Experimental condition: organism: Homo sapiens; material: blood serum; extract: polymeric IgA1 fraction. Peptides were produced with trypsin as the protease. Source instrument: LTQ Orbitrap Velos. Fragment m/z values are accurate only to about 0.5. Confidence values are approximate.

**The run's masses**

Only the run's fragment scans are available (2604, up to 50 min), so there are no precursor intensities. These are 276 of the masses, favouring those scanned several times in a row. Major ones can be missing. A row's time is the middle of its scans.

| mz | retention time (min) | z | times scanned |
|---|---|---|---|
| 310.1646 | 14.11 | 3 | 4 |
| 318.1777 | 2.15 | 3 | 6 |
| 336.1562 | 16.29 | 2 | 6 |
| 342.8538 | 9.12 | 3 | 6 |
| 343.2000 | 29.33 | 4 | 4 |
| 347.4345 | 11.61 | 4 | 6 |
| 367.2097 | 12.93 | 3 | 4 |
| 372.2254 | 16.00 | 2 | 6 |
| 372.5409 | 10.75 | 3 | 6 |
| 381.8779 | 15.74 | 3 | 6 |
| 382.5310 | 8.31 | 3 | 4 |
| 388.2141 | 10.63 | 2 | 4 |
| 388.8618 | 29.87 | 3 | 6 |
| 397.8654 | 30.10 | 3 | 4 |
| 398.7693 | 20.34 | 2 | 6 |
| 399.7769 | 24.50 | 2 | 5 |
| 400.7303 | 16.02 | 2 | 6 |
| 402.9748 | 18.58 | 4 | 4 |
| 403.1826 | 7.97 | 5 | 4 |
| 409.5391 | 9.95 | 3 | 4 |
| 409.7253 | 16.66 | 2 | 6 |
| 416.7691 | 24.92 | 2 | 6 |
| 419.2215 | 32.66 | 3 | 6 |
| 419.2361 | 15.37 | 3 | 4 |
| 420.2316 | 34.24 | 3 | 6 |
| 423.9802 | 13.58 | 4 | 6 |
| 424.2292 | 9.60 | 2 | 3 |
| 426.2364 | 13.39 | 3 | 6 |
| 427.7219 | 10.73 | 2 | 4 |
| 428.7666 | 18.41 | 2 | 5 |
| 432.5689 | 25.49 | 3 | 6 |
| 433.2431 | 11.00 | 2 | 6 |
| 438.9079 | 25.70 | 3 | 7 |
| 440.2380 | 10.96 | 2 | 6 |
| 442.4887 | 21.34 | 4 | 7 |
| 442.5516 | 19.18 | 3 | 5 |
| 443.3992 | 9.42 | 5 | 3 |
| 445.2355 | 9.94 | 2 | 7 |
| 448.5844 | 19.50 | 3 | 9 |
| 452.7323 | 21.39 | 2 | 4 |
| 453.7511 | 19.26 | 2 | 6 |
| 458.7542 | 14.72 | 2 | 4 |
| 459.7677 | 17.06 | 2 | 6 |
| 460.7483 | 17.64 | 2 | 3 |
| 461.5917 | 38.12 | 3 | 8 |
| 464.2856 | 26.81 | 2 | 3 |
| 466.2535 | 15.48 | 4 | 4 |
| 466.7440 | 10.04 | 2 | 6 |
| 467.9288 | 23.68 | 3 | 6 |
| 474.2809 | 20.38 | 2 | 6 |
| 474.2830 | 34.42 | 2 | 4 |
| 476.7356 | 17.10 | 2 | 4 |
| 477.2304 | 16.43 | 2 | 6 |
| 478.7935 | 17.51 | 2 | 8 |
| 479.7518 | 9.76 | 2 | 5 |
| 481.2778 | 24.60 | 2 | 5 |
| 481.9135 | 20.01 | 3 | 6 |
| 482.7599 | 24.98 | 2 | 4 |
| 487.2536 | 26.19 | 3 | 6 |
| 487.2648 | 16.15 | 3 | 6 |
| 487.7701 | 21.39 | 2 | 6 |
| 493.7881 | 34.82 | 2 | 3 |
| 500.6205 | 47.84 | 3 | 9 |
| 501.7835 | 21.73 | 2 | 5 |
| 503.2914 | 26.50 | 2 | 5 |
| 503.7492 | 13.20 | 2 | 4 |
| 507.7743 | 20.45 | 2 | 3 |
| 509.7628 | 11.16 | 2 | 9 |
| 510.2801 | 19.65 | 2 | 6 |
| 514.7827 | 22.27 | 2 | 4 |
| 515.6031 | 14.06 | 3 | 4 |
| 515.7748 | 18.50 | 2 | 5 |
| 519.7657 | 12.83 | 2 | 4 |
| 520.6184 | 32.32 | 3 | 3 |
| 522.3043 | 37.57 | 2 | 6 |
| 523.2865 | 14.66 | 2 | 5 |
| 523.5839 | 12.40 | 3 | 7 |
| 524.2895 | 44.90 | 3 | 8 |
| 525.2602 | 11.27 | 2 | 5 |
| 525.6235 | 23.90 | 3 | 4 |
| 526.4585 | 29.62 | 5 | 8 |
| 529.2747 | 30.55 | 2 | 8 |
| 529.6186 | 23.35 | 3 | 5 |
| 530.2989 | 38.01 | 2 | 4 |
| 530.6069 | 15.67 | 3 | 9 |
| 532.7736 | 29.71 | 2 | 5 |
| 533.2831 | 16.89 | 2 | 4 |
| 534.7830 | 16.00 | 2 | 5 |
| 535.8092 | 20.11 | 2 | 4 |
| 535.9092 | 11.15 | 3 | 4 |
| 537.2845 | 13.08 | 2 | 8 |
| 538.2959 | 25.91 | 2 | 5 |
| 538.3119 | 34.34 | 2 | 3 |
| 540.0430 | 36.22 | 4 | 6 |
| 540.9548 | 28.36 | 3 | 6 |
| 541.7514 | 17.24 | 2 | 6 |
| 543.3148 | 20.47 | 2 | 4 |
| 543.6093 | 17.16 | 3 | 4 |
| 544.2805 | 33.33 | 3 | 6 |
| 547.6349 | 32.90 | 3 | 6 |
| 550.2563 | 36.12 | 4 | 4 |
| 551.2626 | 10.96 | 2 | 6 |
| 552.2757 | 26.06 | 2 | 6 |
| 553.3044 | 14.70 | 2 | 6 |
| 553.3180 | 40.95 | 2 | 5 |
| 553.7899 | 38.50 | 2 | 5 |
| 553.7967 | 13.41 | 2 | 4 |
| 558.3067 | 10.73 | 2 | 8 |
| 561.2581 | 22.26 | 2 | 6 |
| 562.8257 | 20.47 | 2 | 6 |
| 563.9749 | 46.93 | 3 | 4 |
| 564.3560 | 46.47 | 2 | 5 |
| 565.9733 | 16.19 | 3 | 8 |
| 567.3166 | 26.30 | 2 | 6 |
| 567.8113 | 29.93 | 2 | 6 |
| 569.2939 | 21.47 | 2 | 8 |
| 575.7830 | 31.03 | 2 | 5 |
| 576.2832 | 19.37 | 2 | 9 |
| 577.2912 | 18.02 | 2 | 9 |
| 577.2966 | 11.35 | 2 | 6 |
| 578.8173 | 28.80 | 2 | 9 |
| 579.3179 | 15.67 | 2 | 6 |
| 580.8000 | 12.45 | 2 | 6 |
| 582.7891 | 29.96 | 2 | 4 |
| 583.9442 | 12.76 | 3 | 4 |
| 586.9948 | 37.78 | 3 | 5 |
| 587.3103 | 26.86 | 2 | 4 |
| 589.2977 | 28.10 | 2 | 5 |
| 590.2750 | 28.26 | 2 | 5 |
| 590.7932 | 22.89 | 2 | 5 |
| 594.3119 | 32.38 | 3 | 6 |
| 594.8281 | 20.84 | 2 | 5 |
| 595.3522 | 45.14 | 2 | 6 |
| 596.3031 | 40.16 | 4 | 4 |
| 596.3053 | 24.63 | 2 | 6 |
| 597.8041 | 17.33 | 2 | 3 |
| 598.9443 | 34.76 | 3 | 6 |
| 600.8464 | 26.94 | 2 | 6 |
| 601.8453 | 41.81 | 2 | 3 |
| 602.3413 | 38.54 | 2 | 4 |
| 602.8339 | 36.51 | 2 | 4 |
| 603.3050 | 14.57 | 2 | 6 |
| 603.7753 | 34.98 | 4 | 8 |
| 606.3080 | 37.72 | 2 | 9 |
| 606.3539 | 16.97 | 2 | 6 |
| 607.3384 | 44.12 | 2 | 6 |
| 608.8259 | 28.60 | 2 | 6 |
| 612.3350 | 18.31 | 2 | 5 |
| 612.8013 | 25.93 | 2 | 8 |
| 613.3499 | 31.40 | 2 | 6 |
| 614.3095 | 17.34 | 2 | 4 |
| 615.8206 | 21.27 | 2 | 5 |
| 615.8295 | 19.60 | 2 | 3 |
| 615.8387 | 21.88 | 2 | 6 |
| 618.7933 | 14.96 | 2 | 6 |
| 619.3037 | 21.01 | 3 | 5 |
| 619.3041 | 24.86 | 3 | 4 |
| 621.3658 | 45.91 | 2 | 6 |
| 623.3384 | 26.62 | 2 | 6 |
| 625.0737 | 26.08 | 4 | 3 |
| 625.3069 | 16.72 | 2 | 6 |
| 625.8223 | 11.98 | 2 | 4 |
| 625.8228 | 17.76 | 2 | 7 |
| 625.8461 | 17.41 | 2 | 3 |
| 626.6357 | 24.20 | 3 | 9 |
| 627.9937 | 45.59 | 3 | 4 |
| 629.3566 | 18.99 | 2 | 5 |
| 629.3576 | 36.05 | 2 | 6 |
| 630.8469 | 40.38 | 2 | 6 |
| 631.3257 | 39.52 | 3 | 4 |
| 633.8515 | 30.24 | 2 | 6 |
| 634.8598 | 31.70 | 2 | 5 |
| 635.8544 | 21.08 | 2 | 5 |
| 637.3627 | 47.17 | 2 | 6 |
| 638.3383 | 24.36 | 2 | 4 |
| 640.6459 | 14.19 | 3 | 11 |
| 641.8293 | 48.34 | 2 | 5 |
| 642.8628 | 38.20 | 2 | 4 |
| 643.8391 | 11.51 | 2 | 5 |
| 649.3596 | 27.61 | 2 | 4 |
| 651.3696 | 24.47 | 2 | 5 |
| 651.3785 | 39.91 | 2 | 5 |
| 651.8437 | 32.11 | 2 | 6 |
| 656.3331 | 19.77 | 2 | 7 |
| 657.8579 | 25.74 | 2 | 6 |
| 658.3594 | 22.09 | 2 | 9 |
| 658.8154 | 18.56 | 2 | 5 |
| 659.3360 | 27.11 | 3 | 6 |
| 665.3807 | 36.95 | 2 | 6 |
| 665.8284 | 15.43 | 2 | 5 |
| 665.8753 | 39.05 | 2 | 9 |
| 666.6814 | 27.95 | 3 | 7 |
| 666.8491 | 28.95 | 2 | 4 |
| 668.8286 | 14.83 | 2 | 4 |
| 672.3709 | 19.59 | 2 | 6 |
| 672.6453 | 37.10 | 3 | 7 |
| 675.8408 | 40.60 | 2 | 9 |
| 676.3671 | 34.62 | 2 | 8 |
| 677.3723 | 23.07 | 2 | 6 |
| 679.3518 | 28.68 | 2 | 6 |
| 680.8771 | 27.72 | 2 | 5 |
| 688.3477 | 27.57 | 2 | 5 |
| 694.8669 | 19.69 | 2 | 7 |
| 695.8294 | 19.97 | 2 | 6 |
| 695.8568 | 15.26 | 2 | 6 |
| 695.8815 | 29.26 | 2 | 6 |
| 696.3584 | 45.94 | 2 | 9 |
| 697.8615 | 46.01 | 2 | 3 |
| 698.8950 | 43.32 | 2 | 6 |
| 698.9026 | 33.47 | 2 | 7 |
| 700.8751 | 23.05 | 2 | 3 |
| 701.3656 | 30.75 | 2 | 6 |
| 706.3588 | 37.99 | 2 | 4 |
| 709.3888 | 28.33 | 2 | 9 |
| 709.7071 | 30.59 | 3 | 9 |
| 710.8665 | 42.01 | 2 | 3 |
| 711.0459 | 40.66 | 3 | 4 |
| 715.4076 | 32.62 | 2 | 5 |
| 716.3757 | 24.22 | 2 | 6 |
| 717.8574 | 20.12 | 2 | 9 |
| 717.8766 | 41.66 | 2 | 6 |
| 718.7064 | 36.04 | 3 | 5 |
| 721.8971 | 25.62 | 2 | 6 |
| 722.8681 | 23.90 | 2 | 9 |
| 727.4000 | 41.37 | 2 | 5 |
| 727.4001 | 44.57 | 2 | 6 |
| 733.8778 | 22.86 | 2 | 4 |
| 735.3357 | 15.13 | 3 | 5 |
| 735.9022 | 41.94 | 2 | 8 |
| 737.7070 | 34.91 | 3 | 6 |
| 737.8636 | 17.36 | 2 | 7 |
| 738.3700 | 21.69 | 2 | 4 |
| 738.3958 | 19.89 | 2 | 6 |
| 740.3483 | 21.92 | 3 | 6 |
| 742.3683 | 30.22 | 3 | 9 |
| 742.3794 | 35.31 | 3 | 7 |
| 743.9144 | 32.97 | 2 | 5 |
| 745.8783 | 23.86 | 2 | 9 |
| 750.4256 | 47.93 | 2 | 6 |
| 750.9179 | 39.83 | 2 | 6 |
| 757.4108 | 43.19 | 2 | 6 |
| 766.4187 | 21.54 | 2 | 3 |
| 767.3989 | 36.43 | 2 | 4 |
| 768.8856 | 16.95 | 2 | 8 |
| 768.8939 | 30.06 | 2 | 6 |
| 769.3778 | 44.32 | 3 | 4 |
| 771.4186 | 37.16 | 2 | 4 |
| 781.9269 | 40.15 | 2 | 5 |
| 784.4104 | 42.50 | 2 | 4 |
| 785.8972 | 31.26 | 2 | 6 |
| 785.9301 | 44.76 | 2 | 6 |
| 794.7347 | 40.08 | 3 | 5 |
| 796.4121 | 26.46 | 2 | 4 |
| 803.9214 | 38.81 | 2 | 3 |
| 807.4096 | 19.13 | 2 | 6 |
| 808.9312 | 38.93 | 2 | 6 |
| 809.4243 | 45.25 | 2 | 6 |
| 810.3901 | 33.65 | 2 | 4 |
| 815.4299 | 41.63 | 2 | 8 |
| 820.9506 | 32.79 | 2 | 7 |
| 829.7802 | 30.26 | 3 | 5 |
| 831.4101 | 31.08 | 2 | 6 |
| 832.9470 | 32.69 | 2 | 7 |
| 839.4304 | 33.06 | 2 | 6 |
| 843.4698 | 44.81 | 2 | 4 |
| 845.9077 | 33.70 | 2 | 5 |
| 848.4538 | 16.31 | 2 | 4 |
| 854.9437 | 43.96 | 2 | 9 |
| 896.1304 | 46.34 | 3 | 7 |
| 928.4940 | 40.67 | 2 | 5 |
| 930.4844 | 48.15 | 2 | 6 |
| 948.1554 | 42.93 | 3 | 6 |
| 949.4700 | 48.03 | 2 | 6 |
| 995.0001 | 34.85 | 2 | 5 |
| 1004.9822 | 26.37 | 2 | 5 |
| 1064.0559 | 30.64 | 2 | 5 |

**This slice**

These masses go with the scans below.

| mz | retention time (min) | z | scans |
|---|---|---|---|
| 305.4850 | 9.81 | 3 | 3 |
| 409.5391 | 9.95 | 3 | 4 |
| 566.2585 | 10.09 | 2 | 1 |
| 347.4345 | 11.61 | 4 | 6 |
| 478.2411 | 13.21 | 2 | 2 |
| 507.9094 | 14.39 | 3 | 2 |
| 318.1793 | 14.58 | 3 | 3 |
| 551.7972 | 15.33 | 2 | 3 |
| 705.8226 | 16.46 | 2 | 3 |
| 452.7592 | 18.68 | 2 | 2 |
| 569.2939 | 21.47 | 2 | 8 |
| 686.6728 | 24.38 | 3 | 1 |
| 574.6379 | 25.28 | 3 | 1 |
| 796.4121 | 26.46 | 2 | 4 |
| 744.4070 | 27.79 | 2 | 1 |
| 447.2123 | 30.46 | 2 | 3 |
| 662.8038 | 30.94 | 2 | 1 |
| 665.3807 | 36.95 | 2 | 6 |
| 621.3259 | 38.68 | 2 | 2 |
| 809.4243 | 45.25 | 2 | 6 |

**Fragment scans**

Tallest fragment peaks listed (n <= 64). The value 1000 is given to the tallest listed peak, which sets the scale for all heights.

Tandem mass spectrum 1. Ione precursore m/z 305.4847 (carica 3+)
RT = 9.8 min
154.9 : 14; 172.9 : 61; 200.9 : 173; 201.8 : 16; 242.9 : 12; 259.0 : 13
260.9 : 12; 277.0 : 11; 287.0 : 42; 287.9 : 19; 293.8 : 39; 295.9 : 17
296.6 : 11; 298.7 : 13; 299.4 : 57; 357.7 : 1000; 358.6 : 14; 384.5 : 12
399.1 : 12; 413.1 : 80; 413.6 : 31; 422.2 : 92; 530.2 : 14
Matched peaks:
ion	m/z
y6²⁺	357.7
y7²⁺	422.2
b2	200.9
y7-H2O²⁺	413.1
a2	172.9
precursor-H2O³⁺	299.4
Candidates:
  AEIAMHDK | 98%

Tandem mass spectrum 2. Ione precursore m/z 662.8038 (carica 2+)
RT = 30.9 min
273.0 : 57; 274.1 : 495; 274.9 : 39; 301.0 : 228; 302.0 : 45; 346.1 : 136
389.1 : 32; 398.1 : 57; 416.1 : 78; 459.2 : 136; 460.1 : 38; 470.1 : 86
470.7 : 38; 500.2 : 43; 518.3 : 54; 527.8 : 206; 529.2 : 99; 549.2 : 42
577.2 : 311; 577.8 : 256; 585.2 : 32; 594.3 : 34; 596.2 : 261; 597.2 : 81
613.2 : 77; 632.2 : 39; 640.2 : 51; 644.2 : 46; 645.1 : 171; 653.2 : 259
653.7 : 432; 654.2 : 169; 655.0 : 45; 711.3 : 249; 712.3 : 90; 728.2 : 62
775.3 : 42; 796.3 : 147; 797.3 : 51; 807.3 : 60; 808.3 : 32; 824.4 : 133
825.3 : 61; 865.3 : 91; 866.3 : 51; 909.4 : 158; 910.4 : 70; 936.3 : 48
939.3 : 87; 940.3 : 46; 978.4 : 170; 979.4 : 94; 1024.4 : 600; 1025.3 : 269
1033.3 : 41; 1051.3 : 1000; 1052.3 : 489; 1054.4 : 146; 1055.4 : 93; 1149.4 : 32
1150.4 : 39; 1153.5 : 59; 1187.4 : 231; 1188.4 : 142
Matched peaks:
ion	m/z
y2	274.1
y3	389.1
y4	518.3
y6	796.3
y7	909.4
y8	1024.4
y9	1187.4
y9²⁺	594.3
b2	301.0
b3	416.1
b4	529.2
b6	807.3
b7	936.3
b8	1051.3
b9	1150.4
y4-H2O	500.2
b3-H2O	398.1
b8-H2O	1033.3
a2	273.0
a5	632.2
precursor-H2O²⁺	653.7
y6 M+1	797.3
b6 M+1	808.3
y7 M+1	910.4
y8 M+1	1025.3
b8 M+1	1052.3
y9 M+1	1188.4
Candidates:
  HYDLMFEDVR | 99%

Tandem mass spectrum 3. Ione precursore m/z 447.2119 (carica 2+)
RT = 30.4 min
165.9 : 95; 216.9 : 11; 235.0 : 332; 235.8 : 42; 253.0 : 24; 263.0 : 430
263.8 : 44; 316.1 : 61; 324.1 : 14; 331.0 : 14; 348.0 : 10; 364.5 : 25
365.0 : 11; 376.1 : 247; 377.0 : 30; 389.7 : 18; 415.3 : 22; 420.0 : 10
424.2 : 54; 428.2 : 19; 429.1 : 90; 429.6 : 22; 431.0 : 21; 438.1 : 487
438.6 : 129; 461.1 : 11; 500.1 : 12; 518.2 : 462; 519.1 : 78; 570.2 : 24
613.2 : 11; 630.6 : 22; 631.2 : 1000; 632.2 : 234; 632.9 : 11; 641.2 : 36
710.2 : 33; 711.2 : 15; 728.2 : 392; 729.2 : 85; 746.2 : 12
Matched peaks:
ion	m/z
y1	165.9
y2	253.0
y3	324.1
y5	518.2
y6	631.2
y6²⁺	316.1
b2	263.0
b3	376.1
b5	570.2
b6	641.2
b7	728.2
b7-H2O	710.2
a2	235.0
precursor-H2O²⁺	438.1
b3 M+1	377.0
y5 M+1	519.1
y6 M+1	632.2
b7-H2O M+1	711.2
b7 M+1	729.2
Candidates:
  DFLGHASF | 99%

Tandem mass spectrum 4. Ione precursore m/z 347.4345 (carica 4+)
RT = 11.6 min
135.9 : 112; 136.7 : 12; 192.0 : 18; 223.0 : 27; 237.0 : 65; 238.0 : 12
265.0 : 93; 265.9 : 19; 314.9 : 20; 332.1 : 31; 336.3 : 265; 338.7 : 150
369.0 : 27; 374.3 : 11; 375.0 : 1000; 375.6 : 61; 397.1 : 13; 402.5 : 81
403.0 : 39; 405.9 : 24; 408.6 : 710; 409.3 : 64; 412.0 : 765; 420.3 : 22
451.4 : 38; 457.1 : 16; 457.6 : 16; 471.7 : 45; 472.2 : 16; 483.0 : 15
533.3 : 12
Matched peaks:
ion	m/z
y3	332.1
y10³⁺	375.0
y11³⁺	408.6
b2	265.0
b8²⁺	471.7
a2	237.0
Imm-Y	135.9
Candidates:
  YTGTERPHLQGK | 99%

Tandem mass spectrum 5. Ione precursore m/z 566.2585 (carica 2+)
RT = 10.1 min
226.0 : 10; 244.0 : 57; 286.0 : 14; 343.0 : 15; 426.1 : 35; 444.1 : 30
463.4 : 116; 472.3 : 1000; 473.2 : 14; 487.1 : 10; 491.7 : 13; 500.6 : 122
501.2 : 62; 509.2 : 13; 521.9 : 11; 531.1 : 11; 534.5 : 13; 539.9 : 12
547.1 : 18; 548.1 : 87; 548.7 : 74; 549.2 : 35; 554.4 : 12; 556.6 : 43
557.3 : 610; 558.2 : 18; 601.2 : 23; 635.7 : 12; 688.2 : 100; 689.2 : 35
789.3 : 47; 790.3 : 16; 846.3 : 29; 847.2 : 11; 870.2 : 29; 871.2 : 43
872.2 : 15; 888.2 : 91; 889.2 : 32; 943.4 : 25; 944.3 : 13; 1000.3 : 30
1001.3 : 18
Matched peaks:
ion	m/z
y2	244.0
y5	601.2
y6	688.2
y7	789.3
y8	846.3
y9	943.4
y9²⁺	472.3
y10	1000.3
y10²⁺	500.6
b5	444.1
b9	888.2
y9-H2O²⁺	463.4
b5-H2O	426.1
b9-H2O	870.2
b9-NH3	871.2
precursor-H2O²⁺	557.3
y6 M+1	689.2
y7 M+1	790.3
y8 M+1	847.2
b9-NH3 M+1	872.2
b9 M+1	889.2
y9 M+1	944.3
y10 M+1	1001.3
Candidates:
  MGPGTSNNEPK | 99%

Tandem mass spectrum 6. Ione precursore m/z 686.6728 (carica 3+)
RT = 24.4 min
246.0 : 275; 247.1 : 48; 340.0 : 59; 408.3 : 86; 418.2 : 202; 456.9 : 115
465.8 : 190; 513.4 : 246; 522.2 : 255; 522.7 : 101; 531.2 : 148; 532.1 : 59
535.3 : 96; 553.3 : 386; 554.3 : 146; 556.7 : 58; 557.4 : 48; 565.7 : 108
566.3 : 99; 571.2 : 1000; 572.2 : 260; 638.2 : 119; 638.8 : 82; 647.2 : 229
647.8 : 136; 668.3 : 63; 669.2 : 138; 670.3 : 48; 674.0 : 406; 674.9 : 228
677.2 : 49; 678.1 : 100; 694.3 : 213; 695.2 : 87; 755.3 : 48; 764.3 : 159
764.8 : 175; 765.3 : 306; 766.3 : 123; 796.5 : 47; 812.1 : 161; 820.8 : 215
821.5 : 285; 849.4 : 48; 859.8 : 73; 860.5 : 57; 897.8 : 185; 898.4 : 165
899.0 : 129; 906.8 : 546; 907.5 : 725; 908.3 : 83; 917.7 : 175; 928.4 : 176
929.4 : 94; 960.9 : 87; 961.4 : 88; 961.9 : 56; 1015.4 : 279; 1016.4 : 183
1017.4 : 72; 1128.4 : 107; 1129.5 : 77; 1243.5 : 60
Matched peaks:
ion	m/z
y2	246.0
y4	418.2
y5	531.2
y6	694.3
y7	765.3
y8	928.4
y9	1015.4
y10	1128.4
y11	1243.5
y15²⁺	859.8
y16²⁺	917.7
y17²⁺	961.4
b3	340.0
b7²⁺	408.3
b8²⁺	465.8
b9²⁺	522.2
b10²⁺	565.7
b11²⁺	647.2
b13²⁺	764.8
b14²⁺	820.8
b15²⁺	849.4
b16²⁺	906.8
y6-NH3	677.2
b12-H2O²⁺	674.0
b13-H2O²⁺	755.3
b14-H2O²⁺	812.1
b11-NH3²⁺ or b11-H2O²⁺	638.8
b16-NH3²⁺ or b16-H2O²⁺	898.4
y5 M+1	532.1
y6 M+1	695.2
y7 M+1	766.3
y8 M+1	929.4
y9 M+1	1016.4
y10 M+1	1129.5
Candidates:
  HSDKPLHDISYAYLGDAR | 99%

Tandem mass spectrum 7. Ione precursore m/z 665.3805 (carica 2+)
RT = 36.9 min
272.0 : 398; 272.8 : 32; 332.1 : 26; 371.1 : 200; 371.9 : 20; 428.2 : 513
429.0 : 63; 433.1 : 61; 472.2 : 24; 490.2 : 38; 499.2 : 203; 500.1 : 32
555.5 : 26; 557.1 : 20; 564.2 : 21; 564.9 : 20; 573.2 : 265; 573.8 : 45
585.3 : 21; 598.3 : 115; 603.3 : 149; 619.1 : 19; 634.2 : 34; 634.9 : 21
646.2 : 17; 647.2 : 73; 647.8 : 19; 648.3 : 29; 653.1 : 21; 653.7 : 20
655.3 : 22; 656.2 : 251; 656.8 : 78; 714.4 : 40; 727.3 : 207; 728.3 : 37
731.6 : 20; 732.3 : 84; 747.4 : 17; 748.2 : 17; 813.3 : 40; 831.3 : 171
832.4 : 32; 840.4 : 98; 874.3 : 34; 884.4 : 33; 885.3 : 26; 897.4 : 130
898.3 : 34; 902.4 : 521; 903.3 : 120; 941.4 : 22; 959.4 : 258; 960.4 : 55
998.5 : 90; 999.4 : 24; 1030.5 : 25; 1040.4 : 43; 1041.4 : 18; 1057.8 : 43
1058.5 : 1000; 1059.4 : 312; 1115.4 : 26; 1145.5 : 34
Matched peaks:
ion	m/z
y2	272.0
y3	371.1
y4	428.2
y5	499.2
y6	598.3
y7	727.3
y8	840.4
y9	897.4
y10	998.5
y11	1145.5
y11²⁺	573.2
b3	332.1
b4	433.1
b5	490.2
b6	603.3
b7	732.3
b8	831.3
b9	902.4
b10	959.4
b11	1058.5
b5-H2O	472.2
b6-H2O	585.3
b7-H2O	714.4
b8-H2O	813.3
b9-H2O	884.4
b10-H2O	941.4
b11-H2O	1040.4
a11	1030.5
precursor-H2O²⁺	656.2
y3 M+1	371.9
y4 M+1	429.0
y5 M+1	500.1
y7 M+1	728.3
b8 M+1	832.4
y9 M+1	898.3
b9 M+1	903.3
b10 M+1	960.4
y10 M+1	999.4
b11 M+1	1059.4
Candidates:
  AIFTGIEVAGVPR | 99%

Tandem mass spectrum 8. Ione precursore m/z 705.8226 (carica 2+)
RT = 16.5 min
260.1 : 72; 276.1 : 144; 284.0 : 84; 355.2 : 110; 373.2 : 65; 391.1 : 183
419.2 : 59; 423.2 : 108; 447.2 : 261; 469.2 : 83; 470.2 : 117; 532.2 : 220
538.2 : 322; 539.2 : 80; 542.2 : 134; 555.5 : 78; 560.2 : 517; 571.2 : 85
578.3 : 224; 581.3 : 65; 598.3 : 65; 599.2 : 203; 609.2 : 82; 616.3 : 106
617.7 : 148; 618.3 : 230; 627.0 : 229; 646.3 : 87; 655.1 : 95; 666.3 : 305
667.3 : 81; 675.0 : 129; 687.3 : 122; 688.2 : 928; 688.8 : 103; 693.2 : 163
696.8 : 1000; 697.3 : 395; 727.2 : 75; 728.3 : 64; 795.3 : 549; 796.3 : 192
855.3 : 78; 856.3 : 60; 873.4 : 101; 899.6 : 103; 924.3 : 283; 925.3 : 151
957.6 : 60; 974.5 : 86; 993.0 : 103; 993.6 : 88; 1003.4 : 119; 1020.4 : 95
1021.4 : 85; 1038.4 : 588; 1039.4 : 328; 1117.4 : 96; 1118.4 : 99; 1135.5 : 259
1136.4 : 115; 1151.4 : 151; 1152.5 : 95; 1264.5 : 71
Matched peaks:
ion	m/z
y2	276.1
y3	391.1
y4	538.2
y5	666.3
y6	795.3
y7	924.3
y8	1038.4
y9	1151.4
y10²⁺	627.0
b3	260.1
b6	616.3
b8	873.4
b10	1135.5
b11	1264.5
b4-H2O	355.2
b5-H2O	469.2
b5-NH3	470.2
b6-H2O	598.3
b6-NH3	599.2
b7-H2O	727.2
b8-H2O	855.3
b9-NH3	1003.4
b10-H2O	1117.4
b10-NH3	1118.4
b9 or y8-H2O	1020.4
precursor-H2O²⁺	696.8
y4 M+1	539.2
y5 M+1	667.3
y6 M+1	796.3
y7 M+1	925.3
y8 M+1	1039.4
b10 M+1	1136.4
y9 M+1	1152.5
Candidates:
  TGTLNEEQFDEK | 99%

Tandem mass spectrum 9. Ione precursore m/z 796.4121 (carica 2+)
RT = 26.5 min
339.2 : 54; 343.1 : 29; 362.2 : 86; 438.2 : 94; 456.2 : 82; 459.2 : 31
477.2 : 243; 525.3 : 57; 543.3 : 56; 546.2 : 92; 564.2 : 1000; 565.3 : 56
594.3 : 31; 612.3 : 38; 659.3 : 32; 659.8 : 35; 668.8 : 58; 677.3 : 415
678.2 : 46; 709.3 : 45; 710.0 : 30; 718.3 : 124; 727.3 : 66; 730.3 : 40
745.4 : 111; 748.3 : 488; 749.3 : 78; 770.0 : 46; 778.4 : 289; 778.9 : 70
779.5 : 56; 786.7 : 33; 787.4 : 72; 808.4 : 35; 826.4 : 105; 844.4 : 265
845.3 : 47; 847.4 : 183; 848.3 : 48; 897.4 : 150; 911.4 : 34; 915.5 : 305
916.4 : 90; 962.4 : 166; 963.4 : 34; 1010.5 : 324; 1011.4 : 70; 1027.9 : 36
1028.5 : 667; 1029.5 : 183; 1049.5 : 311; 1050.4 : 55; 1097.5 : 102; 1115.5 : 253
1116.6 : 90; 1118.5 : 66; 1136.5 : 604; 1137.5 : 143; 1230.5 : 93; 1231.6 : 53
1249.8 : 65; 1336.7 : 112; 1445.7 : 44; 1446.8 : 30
Matched peaks:
ion	m/z
y3	362.2
y4	477.2
y5	564.2
y6	677.3
y7	748.3
y8	847.4
y9	962.4
y10	1049.5
y11	1136.5
y13	1336.7
y13²⁺	668.8
y14²⁺	718.3
b4	343.1
b5	456.2
b6	543.3
b8	745.4
b9	844.4
b10	915.5
b11	1028.5
b12	1115.5
b13	1230.5
b15	1445.7
y4-H2O	459.2
y5-H2O	546.2
y6-H2O	659.3
y7-H2O	730.3
y11-H2O	1118.5
b5-H2O	438.2
b7-H2O	612.3
b8-H2O	727.3
b9-H2O	826.4
b10-H2O	897.4
b11-H2O	1010.5
b12-H2O	1097.5
precursor-H2O²⁺	787.4
y5 M+1	565.3
y6 M+1	678.2
y7 M+1	749.3
b9 M+1	845.3
y8 M+1	848.3
b10 M+1	916.4
y9 M+1	963.4
b11-H2O M+1	1011.4
b11 M+1	1029.5
y10 M+1	1050.4
b12 M+1	1116.6
y11 M+1	1137.5
b15 M+1	1446.8
Candidates:
  GVVSLSSDVAISDSQK | 99%

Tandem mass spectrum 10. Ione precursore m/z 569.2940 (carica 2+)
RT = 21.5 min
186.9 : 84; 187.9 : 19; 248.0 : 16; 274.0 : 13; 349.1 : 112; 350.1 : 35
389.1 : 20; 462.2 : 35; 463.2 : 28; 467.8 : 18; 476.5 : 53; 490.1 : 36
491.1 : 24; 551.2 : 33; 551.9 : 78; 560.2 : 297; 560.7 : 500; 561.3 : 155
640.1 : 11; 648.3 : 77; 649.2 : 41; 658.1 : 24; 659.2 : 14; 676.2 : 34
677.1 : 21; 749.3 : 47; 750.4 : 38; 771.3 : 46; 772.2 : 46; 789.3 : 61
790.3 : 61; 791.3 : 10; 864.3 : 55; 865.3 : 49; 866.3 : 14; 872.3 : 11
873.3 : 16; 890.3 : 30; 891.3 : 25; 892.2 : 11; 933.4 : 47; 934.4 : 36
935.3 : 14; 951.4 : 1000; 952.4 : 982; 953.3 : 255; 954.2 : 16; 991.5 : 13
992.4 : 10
Matched peaks:
ion	m/z
y3	349.1
y4	462.2
y5	648.3
y6	749.3
y7	864.3
y8	951.4
b2	186.9
b4	389.1
b5	490.1
b6	676.2
b7	789.3
b8	890.3
y8-H2O	933.4
b6-H2O	658.1
b7-H2O	771.3
b7-NH3	772.2
b8-H2O	872.3
precursor-H2O²⁺	560.7
y3 M+1	350.1
y5 M+1	649.2
Candidates:
  SVSDTWITTK | 99%

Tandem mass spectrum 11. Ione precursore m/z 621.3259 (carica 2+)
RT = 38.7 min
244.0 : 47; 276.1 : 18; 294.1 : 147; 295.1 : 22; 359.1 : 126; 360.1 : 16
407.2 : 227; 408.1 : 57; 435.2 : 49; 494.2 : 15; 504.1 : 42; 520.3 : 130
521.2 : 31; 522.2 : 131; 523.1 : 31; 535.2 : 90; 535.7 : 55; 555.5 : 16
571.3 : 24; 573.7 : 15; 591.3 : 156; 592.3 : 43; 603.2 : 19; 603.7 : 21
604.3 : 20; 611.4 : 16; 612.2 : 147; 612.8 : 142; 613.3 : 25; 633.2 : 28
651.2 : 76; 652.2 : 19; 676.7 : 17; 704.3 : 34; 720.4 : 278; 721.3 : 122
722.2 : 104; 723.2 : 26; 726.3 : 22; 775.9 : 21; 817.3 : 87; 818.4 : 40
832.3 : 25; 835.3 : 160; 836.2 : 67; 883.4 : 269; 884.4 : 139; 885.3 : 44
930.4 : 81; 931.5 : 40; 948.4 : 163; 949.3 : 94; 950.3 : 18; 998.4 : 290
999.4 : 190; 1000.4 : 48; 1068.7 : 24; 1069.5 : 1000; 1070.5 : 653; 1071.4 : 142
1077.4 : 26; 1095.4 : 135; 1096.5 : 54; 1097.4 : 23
Matched peaks:
ion	m/z
y2	294.1
y3	407.2
y4	520.3
y5	591.3
y6	720.4
y7	883.4
y8	998.4
y9	1069.5
y9²⁺	535.2
b3	244.0
b4	359.1
b5	522.2
b6	651.2
b8	835.3
b9	948.4
b10	1095.4
y2-H2O	276.1
b5-H2O	504.1
b6-H2O	633.2
b7-H2O	704.3
b8-H2O	817.3
b9-H2O	930.4
b10-H2O	1077.4
precursor-H2O²⁺	612.2
b4 M+1	360.1
y3 M+1	408.1
y4 M+1	521.2
b5 M+1	523.1
y5 M+1	592.3
b6 M+1	652.2
y6 M+1	721.3
b8-H2O M+1	818.4
b8 M+1	836.2
y7 M+1	884.4
b9-H2O M+1	931.5
b9 M+1	949.3
y8 M+1	999.4
y9 M+1	1070.5
b10 M+1	1096.5
Candidates:
  TAADYEALLFK | 99%

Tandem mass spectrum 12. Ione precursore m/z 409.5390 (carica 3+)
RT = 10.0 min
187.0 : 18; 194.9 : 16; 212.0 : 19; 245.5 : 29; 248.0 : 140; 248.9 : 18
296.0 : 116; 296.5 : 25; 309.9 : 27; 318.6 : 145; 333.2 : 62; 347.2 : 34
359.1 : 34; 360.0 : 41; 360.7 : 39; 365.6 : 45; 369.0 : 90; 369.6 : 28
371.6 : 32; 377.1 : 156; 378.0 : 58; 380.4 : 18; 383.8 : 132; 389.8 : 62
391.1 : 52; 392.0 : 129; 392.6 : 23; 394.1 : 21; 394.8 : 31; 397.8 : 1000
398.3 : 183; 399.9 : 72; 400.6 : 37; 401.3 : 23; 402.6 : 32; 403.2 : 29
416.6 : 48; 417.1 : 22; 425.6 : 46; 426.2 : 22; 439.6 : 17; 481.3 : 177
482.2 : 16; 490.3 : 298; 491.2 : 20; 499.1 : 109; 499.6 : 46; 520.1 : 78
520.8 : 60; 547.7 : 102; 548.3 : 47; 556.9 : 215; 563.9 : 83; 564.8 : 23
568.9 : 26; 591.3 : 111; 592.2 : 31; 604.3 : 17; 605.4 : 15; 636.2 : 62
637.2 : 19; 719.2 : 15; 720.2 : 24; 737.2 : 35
Matched peaks:
ion	m/z
y2	248.0
y3	377.1
y5	591.3
y5²⁺	296.0
y10²⁺	556.9
b6	636.2
b6²⁺	318.6
b7	737.2
b7²⁺	369.0
b8²⁺	425.6
y3-H2O	359.1
y10-H2O²⁺	547.7
b9-H2O²⁺	481.3
y4 or b9²⁺	490.3
y5 M+1	592.2
b6 M+1	637.2
Candidates:
  NPHTGETIETK | 99%

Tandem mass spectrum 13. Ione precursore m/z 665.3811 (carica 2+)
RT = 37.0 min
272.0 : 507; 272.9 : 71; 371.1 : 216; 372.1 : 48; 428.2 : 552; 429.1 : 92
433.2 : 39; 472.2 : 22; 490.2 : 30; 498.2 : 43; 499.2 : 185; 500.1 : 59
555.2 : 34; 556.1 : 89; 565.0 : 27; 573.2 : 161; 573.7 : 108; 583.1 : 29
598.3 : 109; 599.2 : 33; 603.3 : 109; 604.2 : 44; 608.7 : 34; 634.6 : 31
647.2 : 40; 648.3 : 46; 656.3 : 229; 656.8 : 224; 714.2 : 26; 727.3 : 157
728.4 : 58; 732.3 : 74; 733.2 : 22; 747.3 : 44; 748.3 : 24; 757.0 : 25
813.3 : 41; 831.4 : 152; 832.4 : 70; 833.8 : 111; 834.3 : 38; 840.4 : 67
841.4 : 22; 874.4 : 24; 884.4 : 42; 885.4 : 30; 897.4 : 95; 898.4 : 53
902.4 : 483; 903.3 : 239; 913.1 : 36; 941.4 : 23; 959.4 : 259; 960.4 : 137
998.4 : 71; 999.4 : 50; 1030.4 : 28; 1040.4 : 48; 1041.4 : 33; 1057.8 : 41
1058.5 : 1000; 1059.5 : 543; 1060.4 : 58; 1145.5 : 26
The same precursor as scan 7 and at about the same time. Shared peaks include that scan's y5, y6, y7, y8, y9, y10, y11 and y11²⁺.
Matched peaks:
ion	m/z
y2	272.0
y3	371.1
y4	428.2
y5	499.2
y6	598.3
y7	727.3
y8	840.4
y9	897.4
y10	998.4
y11	1145.5
y11²⁺	573.2
b4	433.2
b5	490.2
b6	603.3
b7	732.3
b8	831.4
b9	902.4
b10	959.4
b11	1058.5
b5-H2O	472.2
b7-H2O	714.2
b8-H2O	813.3
b9-H2O	884.4
b10-H2O	941.4
b11-H2O	1040.4
a9	874.4
precursor-H2O²⁺	656.3
y3 M+1	372.1
y4 M+1	429.1
y5 M+1	500.1
y6 M+1	599.2
b6 M+1	604.2
y7 M+1	728.4
b7 M+1	733.2
b8 M+1	832.4
y8 M+1	841.4
b9-H2O M+1	885.4
y9 M+1	898.4
b9 M+1	903.3
b10 M+1	960.4
y10 M+1	999.4
b11-H2O M+1	1041.4
b11 M+1	1059.5
Candidates:
  AIFTGIEVAGVPR | 99%

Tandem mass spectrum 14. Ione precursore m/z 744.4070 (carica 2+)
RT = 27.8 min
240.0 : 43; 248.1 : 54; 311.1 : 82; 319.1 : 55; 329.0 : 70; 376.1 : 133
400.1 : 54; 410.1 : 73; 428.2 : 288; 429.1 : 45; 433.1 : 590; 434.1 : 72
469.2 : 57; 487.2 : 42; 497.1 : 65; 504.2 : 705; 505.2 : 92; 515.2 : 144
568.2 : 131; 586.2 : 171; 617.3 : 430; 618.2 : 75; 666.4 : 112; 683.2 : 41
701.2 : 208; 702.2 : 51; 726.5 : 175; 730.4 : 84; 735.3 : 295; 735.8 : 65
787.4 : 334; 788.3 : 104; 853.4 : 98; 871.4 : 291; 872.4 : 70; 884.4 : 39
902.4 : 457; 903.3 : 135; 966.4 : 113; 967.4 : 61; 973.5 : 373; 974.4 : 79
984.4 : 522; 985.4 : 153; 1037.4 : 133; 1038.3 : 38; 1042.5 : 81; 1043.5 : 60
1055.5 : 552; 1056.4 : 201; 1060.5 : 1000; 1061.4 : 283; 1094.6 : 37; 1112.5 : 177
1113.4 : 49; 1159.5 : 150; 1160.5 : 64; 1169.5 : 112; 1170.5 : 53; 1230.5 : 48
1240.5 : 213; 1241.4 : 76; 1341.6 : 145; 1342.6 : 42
Matched peaks:
ion	m/z
y2	248.1
y3	319.1
y4	376.1
y5	433.1
y6	504.2
y7	617.3
y8	730.4
y9	787.4
y10	902.4
y11	973.5
y12	1060.5
y13	1159.5
y14	1230.5
y15²⁺	666.4
b4	329.0
b5	428.2
b6	515.2
b7	586.2
b8	701.2
b10	871.4
b11	984.4
b12	1055.5
b13	1112.5
b14	1169.5
b15	1240.5
b16	1341.6
y10-H2O	884.4
y12-H2O	1042.5
b3-H2O	240.0
b4-H2O	311.1
b5-H2O	410.1
b6-H2O	497.1
b7-H2O	568.2
b8-H2O	683.2
b10-H2O	853.4
b11-H2O	966.4
b12-H2O	1037.4
b13-H2O	1094.6
a5	400.1
precursor-H2O²⁺	735.3
b5 M+1	429.1
y5 M+1	434.1
y6 M+1	505.2
y7 M+1	618.2
b8 M+1	702.2
y9 M+1	788.3
b10 M+1	872.4
y10 M+1	903.3
y11 M+1	974.4
b11 M+1	985.4
b12-H2O M+1	1038.3
b12 M+1	1056.4
y12 M+1	1061.4
b13 M+1	1113.4
y13 M+1	1160.5
b14 M+1	1170.5
b15 M+1	1241.4
b16 M+1	1342.6
Candidates:
  GVTAVSADGLLAGGATK | 99%

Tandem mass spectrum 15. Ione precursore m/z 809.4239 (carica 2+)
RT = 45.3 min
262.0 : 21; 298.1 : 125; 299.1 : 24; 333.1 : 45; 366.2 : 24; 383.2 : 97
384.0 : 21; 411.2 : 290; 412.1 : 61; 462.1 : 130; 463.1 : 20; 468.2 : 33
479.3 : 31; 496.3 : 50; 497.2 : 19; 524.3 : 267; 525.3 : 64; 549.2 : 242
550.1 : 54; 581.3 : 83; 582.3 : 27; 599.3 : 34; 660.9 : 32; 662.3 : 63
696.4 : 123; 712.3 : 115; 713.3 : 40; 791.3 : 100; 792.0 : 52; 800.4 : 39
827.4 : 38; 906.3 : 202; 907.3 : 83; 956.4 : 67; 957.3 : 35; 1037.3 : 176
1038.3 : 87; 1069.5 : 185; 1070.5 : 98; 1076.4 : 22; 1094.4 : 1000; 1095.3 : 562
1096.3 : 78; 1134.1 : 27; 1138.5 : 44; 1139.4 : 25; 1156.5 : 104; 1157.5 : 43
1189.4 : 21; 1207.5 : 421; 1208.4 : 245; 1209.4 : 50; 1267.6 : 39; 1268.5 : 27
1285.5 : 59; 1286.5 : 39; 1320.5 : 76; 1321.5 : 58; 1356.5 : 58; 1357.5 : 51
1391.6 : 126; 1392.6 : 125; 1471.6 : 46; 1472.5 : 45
Matched peaks:
ion	m/z
y2	262.0
y3	333.1
y4	462.1
y5	549.2
y6	662.3
y7	791.3
y8	906.3
y9	1037.3
y10	1094.4
y11	1207.5
y12	1320.5
y12²⁺	660.9
y13	1391.6
y13²⁺	696.4
b3	298.1
b4	411.2
b5	524.3
b6	581.3
b7	712.3
b8	827.4
b9	956.4
b10	1069.5
b11	1156.5
b12	1285.5
b13	1356.5
b14	1471.6
y10-H2O	1076.4
y11-H2O	1189.4
b11-H2O	1138.5
b12-H2O	1267.6
a4	383.2
a5	496.3
precursor-H2O²⁺	800.4
b4 M+1	412.1
y4 M+1	463.1
b5 M+1	525.3
y5 M+1	550.1
b6 M+1	582.3
b7 M+1	713.3
y8 M+1	907.3
b9 M+1	957.3
y9 M+1	1038.3
b10 M+1	1070.5
y10 M+1	1095.3
b11-H2O M+1	1139.4
b11 M+1	1157.5
y11 M+1	1208.4
b12-H2O M+1	1268.5
b12 M+1	1286.5
y12 M+1	1321.5
b13 M+1	1357.5
y13 M+1	1392.6
b14 M+1	1472.5
Candidates:
  IIAILGMDELSEADK | 99%

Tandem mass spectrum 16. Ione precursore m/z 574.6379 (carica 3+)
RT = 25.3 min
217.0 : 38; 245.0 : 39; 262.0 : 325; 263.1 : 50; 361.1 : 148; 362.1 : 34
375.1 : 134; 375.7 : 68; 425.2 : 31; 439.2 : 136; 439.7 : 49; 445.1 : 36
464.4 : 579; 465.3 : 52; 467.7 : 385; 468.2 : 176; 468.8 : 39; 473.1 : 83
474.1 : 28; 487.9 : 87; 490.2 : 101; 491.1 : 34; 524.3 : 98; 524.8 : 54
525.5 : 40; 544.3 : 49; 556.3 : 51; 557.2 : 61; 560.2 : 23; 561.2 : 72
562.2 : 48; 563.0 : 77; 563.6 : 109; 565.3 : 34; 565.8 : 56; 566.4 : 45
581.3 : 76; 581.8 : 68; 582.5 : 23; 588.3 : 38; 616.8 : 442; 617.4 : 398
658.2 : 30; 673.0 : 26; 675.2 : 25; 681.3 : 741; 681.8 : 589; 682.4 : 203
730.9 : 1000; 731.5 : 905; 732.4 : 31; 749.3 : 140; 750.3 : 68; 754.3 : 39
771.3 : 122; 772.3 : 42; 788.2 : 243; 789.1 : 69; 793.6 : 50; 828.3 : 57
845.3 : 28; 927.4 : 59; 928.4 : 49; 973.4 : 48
Matched peaks:
ion	m/z
y3	425.2
y4	524.3
y6	749.3
y6²⁺	375.1
y7²⁺	439.2
y8²⁺	467.7
y10²⁺	581.3
y11²⁺	616.8
y12²⁺	681.3
y13²⁺	730.9
y14²⁺	788.2
b2	262.0
b3	361.1
b4	490.2
b5	561.2
b6	675.2
b8	845.3
b9	973.4
b2-NH3	245.0
b4-NH3	473.1
b6-NH3	658.2
b7-NH3	771.3
b3 M+1	362.1
b4-NH3 M+1	474.1
b4 M+1	491.1
y6 M+1	750.3
b7-NH3 M+1	772.3
Candidates:
  FNVEANIGKPQVSYR | 99%

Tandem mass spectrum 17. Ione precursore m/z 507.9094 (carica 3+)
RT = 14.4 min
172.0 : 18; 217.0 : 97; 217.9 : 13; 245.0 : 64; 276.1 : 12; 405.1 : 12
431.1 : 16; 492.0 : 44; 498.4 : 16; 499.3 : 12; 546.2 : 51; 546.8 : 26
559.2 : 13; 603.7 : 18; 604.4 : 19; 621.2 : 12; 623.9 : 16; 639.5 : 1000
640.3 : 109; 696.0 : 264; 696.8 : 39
Matched peaks:
ion	m/z
y10²⁺	546.2
y12²⁺	639.5
y13²⁺	696.0
b2	245.0
a2	217.0
Candidates:
  MIADAGDKVTDEEK | 70%
  MIADAGDKVTEDEK | 30%
The evidence is split between these peptides.

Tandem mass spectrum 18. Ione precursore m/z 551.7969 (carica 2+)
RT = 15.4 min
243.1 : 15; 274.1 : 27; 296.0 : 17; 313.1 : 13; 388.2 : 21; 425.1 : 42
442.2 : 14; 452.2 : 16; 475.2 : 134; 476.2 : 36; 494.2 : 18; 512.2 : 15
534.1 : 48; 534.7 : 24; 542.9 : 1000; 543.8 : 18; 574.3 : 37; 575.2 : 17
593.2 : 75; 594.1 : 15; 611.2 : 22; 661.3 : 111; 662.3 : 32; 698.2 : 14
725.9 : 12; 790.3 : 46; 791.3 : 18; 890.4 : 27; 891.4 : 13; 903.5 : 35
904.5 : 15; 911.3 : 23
Matched peaks:
ion	m/z
y2	274.1
y3	388.2
y4	475.2
y5	574.3
y6	661.3
y7	790.3
y8	903.5
b4-NH3	425.1
b6-NH3	611.2
b9-NH3	911.3
precursor-H2O²⁺	542.9
y4 M+1	476.2
y5 M+1	575.2
y6 M+1	662.3
y7 M+1	791.3
y8 M+1	904.5
Candidates:
  QALESVSNVR | 99%

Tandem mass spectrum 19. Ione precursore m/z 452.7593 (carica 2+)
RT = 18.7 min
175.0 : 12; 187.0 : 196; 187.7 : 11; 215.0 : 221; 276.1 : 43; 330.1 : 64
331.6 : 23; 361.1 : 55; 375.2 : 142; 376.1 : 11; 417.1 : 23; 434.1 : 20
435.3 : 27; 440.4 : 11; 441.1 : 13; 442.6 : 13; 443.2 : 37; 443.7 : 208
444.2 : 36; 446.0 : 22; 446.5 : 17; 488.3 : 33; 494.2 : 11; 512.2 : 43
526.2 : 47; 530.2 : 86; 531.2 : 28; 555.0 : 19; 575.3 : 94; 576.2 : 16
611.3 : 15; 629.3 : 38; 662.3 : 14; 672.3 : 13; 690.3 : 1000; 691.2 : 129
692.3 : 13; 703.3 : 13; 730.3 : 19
Matched peaks:
ion	m/z
y2	276.1
y3	375.2
y4	488.3
y5	575.3
y6	690.3
b2	215.0
b3	330.1
b4	417.1
b5	530.2
b6	629.3
b5-H2O	512.2
a2	187.0
precursor-H2O²⁺	443.7
y3 M+1	376.1
b5 M+1	531.2
y5 M+1	576.2
y6 M+1	691.2
Candidates:
  TLDSLVTR | 99%

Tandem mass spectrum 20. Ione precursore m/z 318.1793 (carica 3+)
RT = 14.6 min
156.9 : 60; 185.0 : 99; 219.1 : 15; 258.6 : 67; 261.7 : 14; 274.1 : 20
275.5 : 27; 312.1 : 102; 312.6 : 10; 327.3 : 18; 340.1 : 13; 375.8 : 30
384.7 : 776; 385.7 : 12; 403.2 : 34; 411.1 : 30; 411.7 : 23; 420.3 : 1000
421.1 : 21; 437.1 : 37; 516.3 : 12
Matched peaks:
ion	m/z
y2	274.1
y3	403.2
y4	516.3
y4²⁺	258.6
y6²⁺	384.7
y7²⁺	420.3
b2	185.0
b4	437.1
b5²⁺	275.5
y6-H2O²⁺	375.8
y7-H2O²⁺	411.1
precursor-H2O³⁺	312.1
Candidates:
  LADHIEVR | 99%

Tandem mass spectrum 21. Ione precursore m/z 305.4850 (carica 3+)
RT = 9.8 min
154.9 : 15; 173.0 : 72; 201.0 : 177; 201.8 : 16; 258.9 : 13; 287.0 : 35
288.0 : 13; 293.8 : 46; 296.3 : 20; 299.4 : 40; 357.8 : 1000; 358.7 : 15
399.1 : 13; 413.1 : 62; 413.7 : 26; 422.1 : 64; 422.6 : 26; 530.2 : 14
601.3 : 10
Same precursor as scan 1 and at about the same time. Shared peaks include scan 1's b2, y6²⁺ and y7²⁺.
Matched peaks:
ion	m/z
y4	530.2
y5	601.3
y6²⁺	357.8
y7²⁺	422.1
b2	201.0
y7-H2O²⁺	413.1
a2	173.0
Candidates:
  AEIAMHDK | 98%

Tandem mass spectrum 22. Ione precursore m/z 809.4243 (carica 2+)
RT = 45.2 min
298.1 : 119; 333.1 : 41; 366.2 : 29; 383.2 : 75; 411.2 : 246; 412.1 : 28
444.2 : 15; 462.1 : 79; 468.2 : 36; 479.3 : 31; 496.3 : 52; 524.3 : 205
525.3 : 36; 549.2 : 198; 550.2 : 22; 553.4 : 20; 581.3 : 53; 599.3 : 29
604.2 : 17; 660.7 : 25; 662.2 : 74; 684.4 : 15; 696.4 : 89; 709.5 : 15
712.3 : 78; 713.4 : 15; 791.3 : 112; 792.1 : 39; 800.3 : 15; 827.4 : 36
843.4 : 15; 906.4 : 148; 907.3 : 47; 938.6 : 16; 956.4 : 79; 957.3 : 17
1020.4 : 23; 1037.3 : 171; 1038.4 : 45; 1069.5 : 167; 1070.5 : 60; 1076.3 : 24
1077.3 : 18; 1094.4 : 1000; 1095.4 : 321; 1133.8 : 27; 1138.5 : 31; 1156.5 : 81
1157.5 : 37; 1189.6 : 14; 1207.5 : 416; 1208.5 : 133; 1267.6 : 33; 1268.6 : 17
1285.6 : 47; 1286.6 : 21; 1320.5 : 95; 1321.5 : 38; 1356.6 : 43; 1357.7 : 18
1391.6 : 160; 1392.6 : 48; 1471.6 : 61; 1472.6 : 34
The same precursor as scan 15 and at about the same time. The peaks in common include that scan's y8, y9, y10, y11, y12, y12²⁺, y13 and y13²⁺.
Matched peaks:
ion	m/z
y3	333.1
y4	462.1
y5	549.2
y6	662.2
y7	791.3
y8	906.4
y9	1037.3
y10	1094.4
y11	1207.5
y12	1320.5
y12²⁺	660.7
y13	1391.6
y13²⁺	696.4
b3	298.1
b4	411.2
b5	524.3
b6	581.3
b7	712.3
b8	827.4
b9	956.4
b10	1069.5
b11	1156.5
b12	1285.6
b13	1356.6
b14	1471.6
y4-H2O	444.2
y9-NH3	1020.4
y10-H2O	1076.3
b11-H2O	1138.5
b12-H2O	1267.6
a4	383.2
a5	496.3
b4 M+1	412.1
b5 M+1	525.3
y5 M+1	550.2
b7 M+1	713.4
y8 M+1	907.3
b9 M+1	957.3
y9 M+1	1038.4
b10 M+1	1070.5
y10 M+1	1095.4
b11 M+1	1157.5
y11 M+1	1208.5
b12 M+1	1286.6
y12 M+1	1321.5
b13 M+1	1357.7
y13 M+1	1392.6
b14 M+1	1472.6
Candidates:
  IIAILGMDELSEADK | 99%

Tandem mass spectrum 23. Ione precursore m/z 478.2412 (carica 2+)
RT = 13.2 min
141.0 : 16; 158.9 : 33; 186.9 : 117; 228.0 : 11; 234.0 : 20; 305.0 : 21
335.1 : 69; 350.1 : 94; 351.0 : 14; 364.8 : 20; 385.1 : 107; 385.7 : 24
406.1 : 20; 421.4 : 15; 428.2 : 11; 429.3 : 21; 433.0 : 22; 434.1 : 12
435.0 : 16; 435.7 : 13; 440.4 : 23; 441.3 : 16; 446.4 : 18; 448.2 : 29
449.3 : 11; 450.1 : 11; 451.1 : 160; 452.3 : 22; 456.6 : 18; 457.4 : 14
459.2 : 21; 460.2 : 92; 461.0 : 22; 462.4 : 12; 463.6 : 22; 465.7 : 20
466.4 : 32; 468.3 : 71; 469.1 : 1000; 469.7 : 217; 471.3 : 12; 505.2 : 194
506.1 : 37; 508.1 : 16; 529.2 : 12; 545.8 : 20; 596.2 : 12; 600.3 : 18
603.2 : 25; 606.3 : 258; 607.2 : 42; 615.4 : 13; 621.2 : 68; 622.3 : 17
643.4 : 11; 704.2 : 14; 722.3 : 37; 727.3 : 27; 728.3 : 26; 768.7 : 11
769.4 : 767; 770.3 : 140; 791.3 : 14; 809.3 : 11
Matched peaks:
ion	m/z
y3	335.1
y4	448.2
y5	505.2
y6	606.3
y7	769.4
y7²⁺	385.1
b2	186.9
b3	350.1
b4	451.1
b6	621.2
b7	722.3
b4-H2O	433.0
b6-H2O	603.2
a2	158.9
precursor-H2O²⁺	469.1
b3 M+1	351.0
y4 M+1	449.3
y5 M+1	506.1
y6 M+1	607.2
b6 M+1	622.3
y7 M+1	770.3
Candidates:
  GEYTGLTSK | 99%

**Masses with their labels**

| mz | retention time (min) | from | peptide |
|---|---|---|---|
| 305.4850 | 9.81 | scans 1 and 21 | AEIAMHDK |
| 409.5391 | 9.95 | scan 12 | NPHTGETIETK |
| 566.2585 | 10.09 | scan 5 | MGPGTSNNEPK |
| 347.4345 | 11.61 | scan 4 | YTGTERPHLQGK |
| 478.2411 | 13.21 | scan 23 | GEYTGLTSK |
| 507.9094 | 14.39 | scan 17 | MIADAGDKVTDEEK (uncertain) |
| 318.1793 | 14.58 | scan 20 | LADHIEVR |
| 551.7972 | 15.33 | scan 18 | QALESVSNVR |
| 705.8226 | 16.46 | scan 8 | TGTLNEEQFDEK |
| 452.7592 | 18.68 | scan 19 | TLDSLVTR |
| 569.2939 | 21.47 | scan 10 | SVSDTWITTK |
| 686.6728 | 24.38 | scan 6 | HSDKPLHDISYAYLGDAR |
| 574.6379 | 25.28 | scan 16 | FNVEANIGKPQVSYR |
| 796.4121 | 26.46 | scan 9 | GVVSLSSDVAISDSQK |
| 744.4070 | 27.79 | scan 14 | GVTAVSADGLLAGGATK |
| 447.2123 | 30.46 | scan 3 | DFLGHASF |
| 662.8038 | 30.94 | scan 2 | HYDLMFEDVR |
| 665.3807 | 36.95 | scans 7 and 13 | AIFTGIEVAGVPR |
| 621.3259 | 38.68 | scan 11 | TAADYEALLFK |
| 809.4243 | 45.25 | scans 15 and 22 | IIAILGMDELSEADK |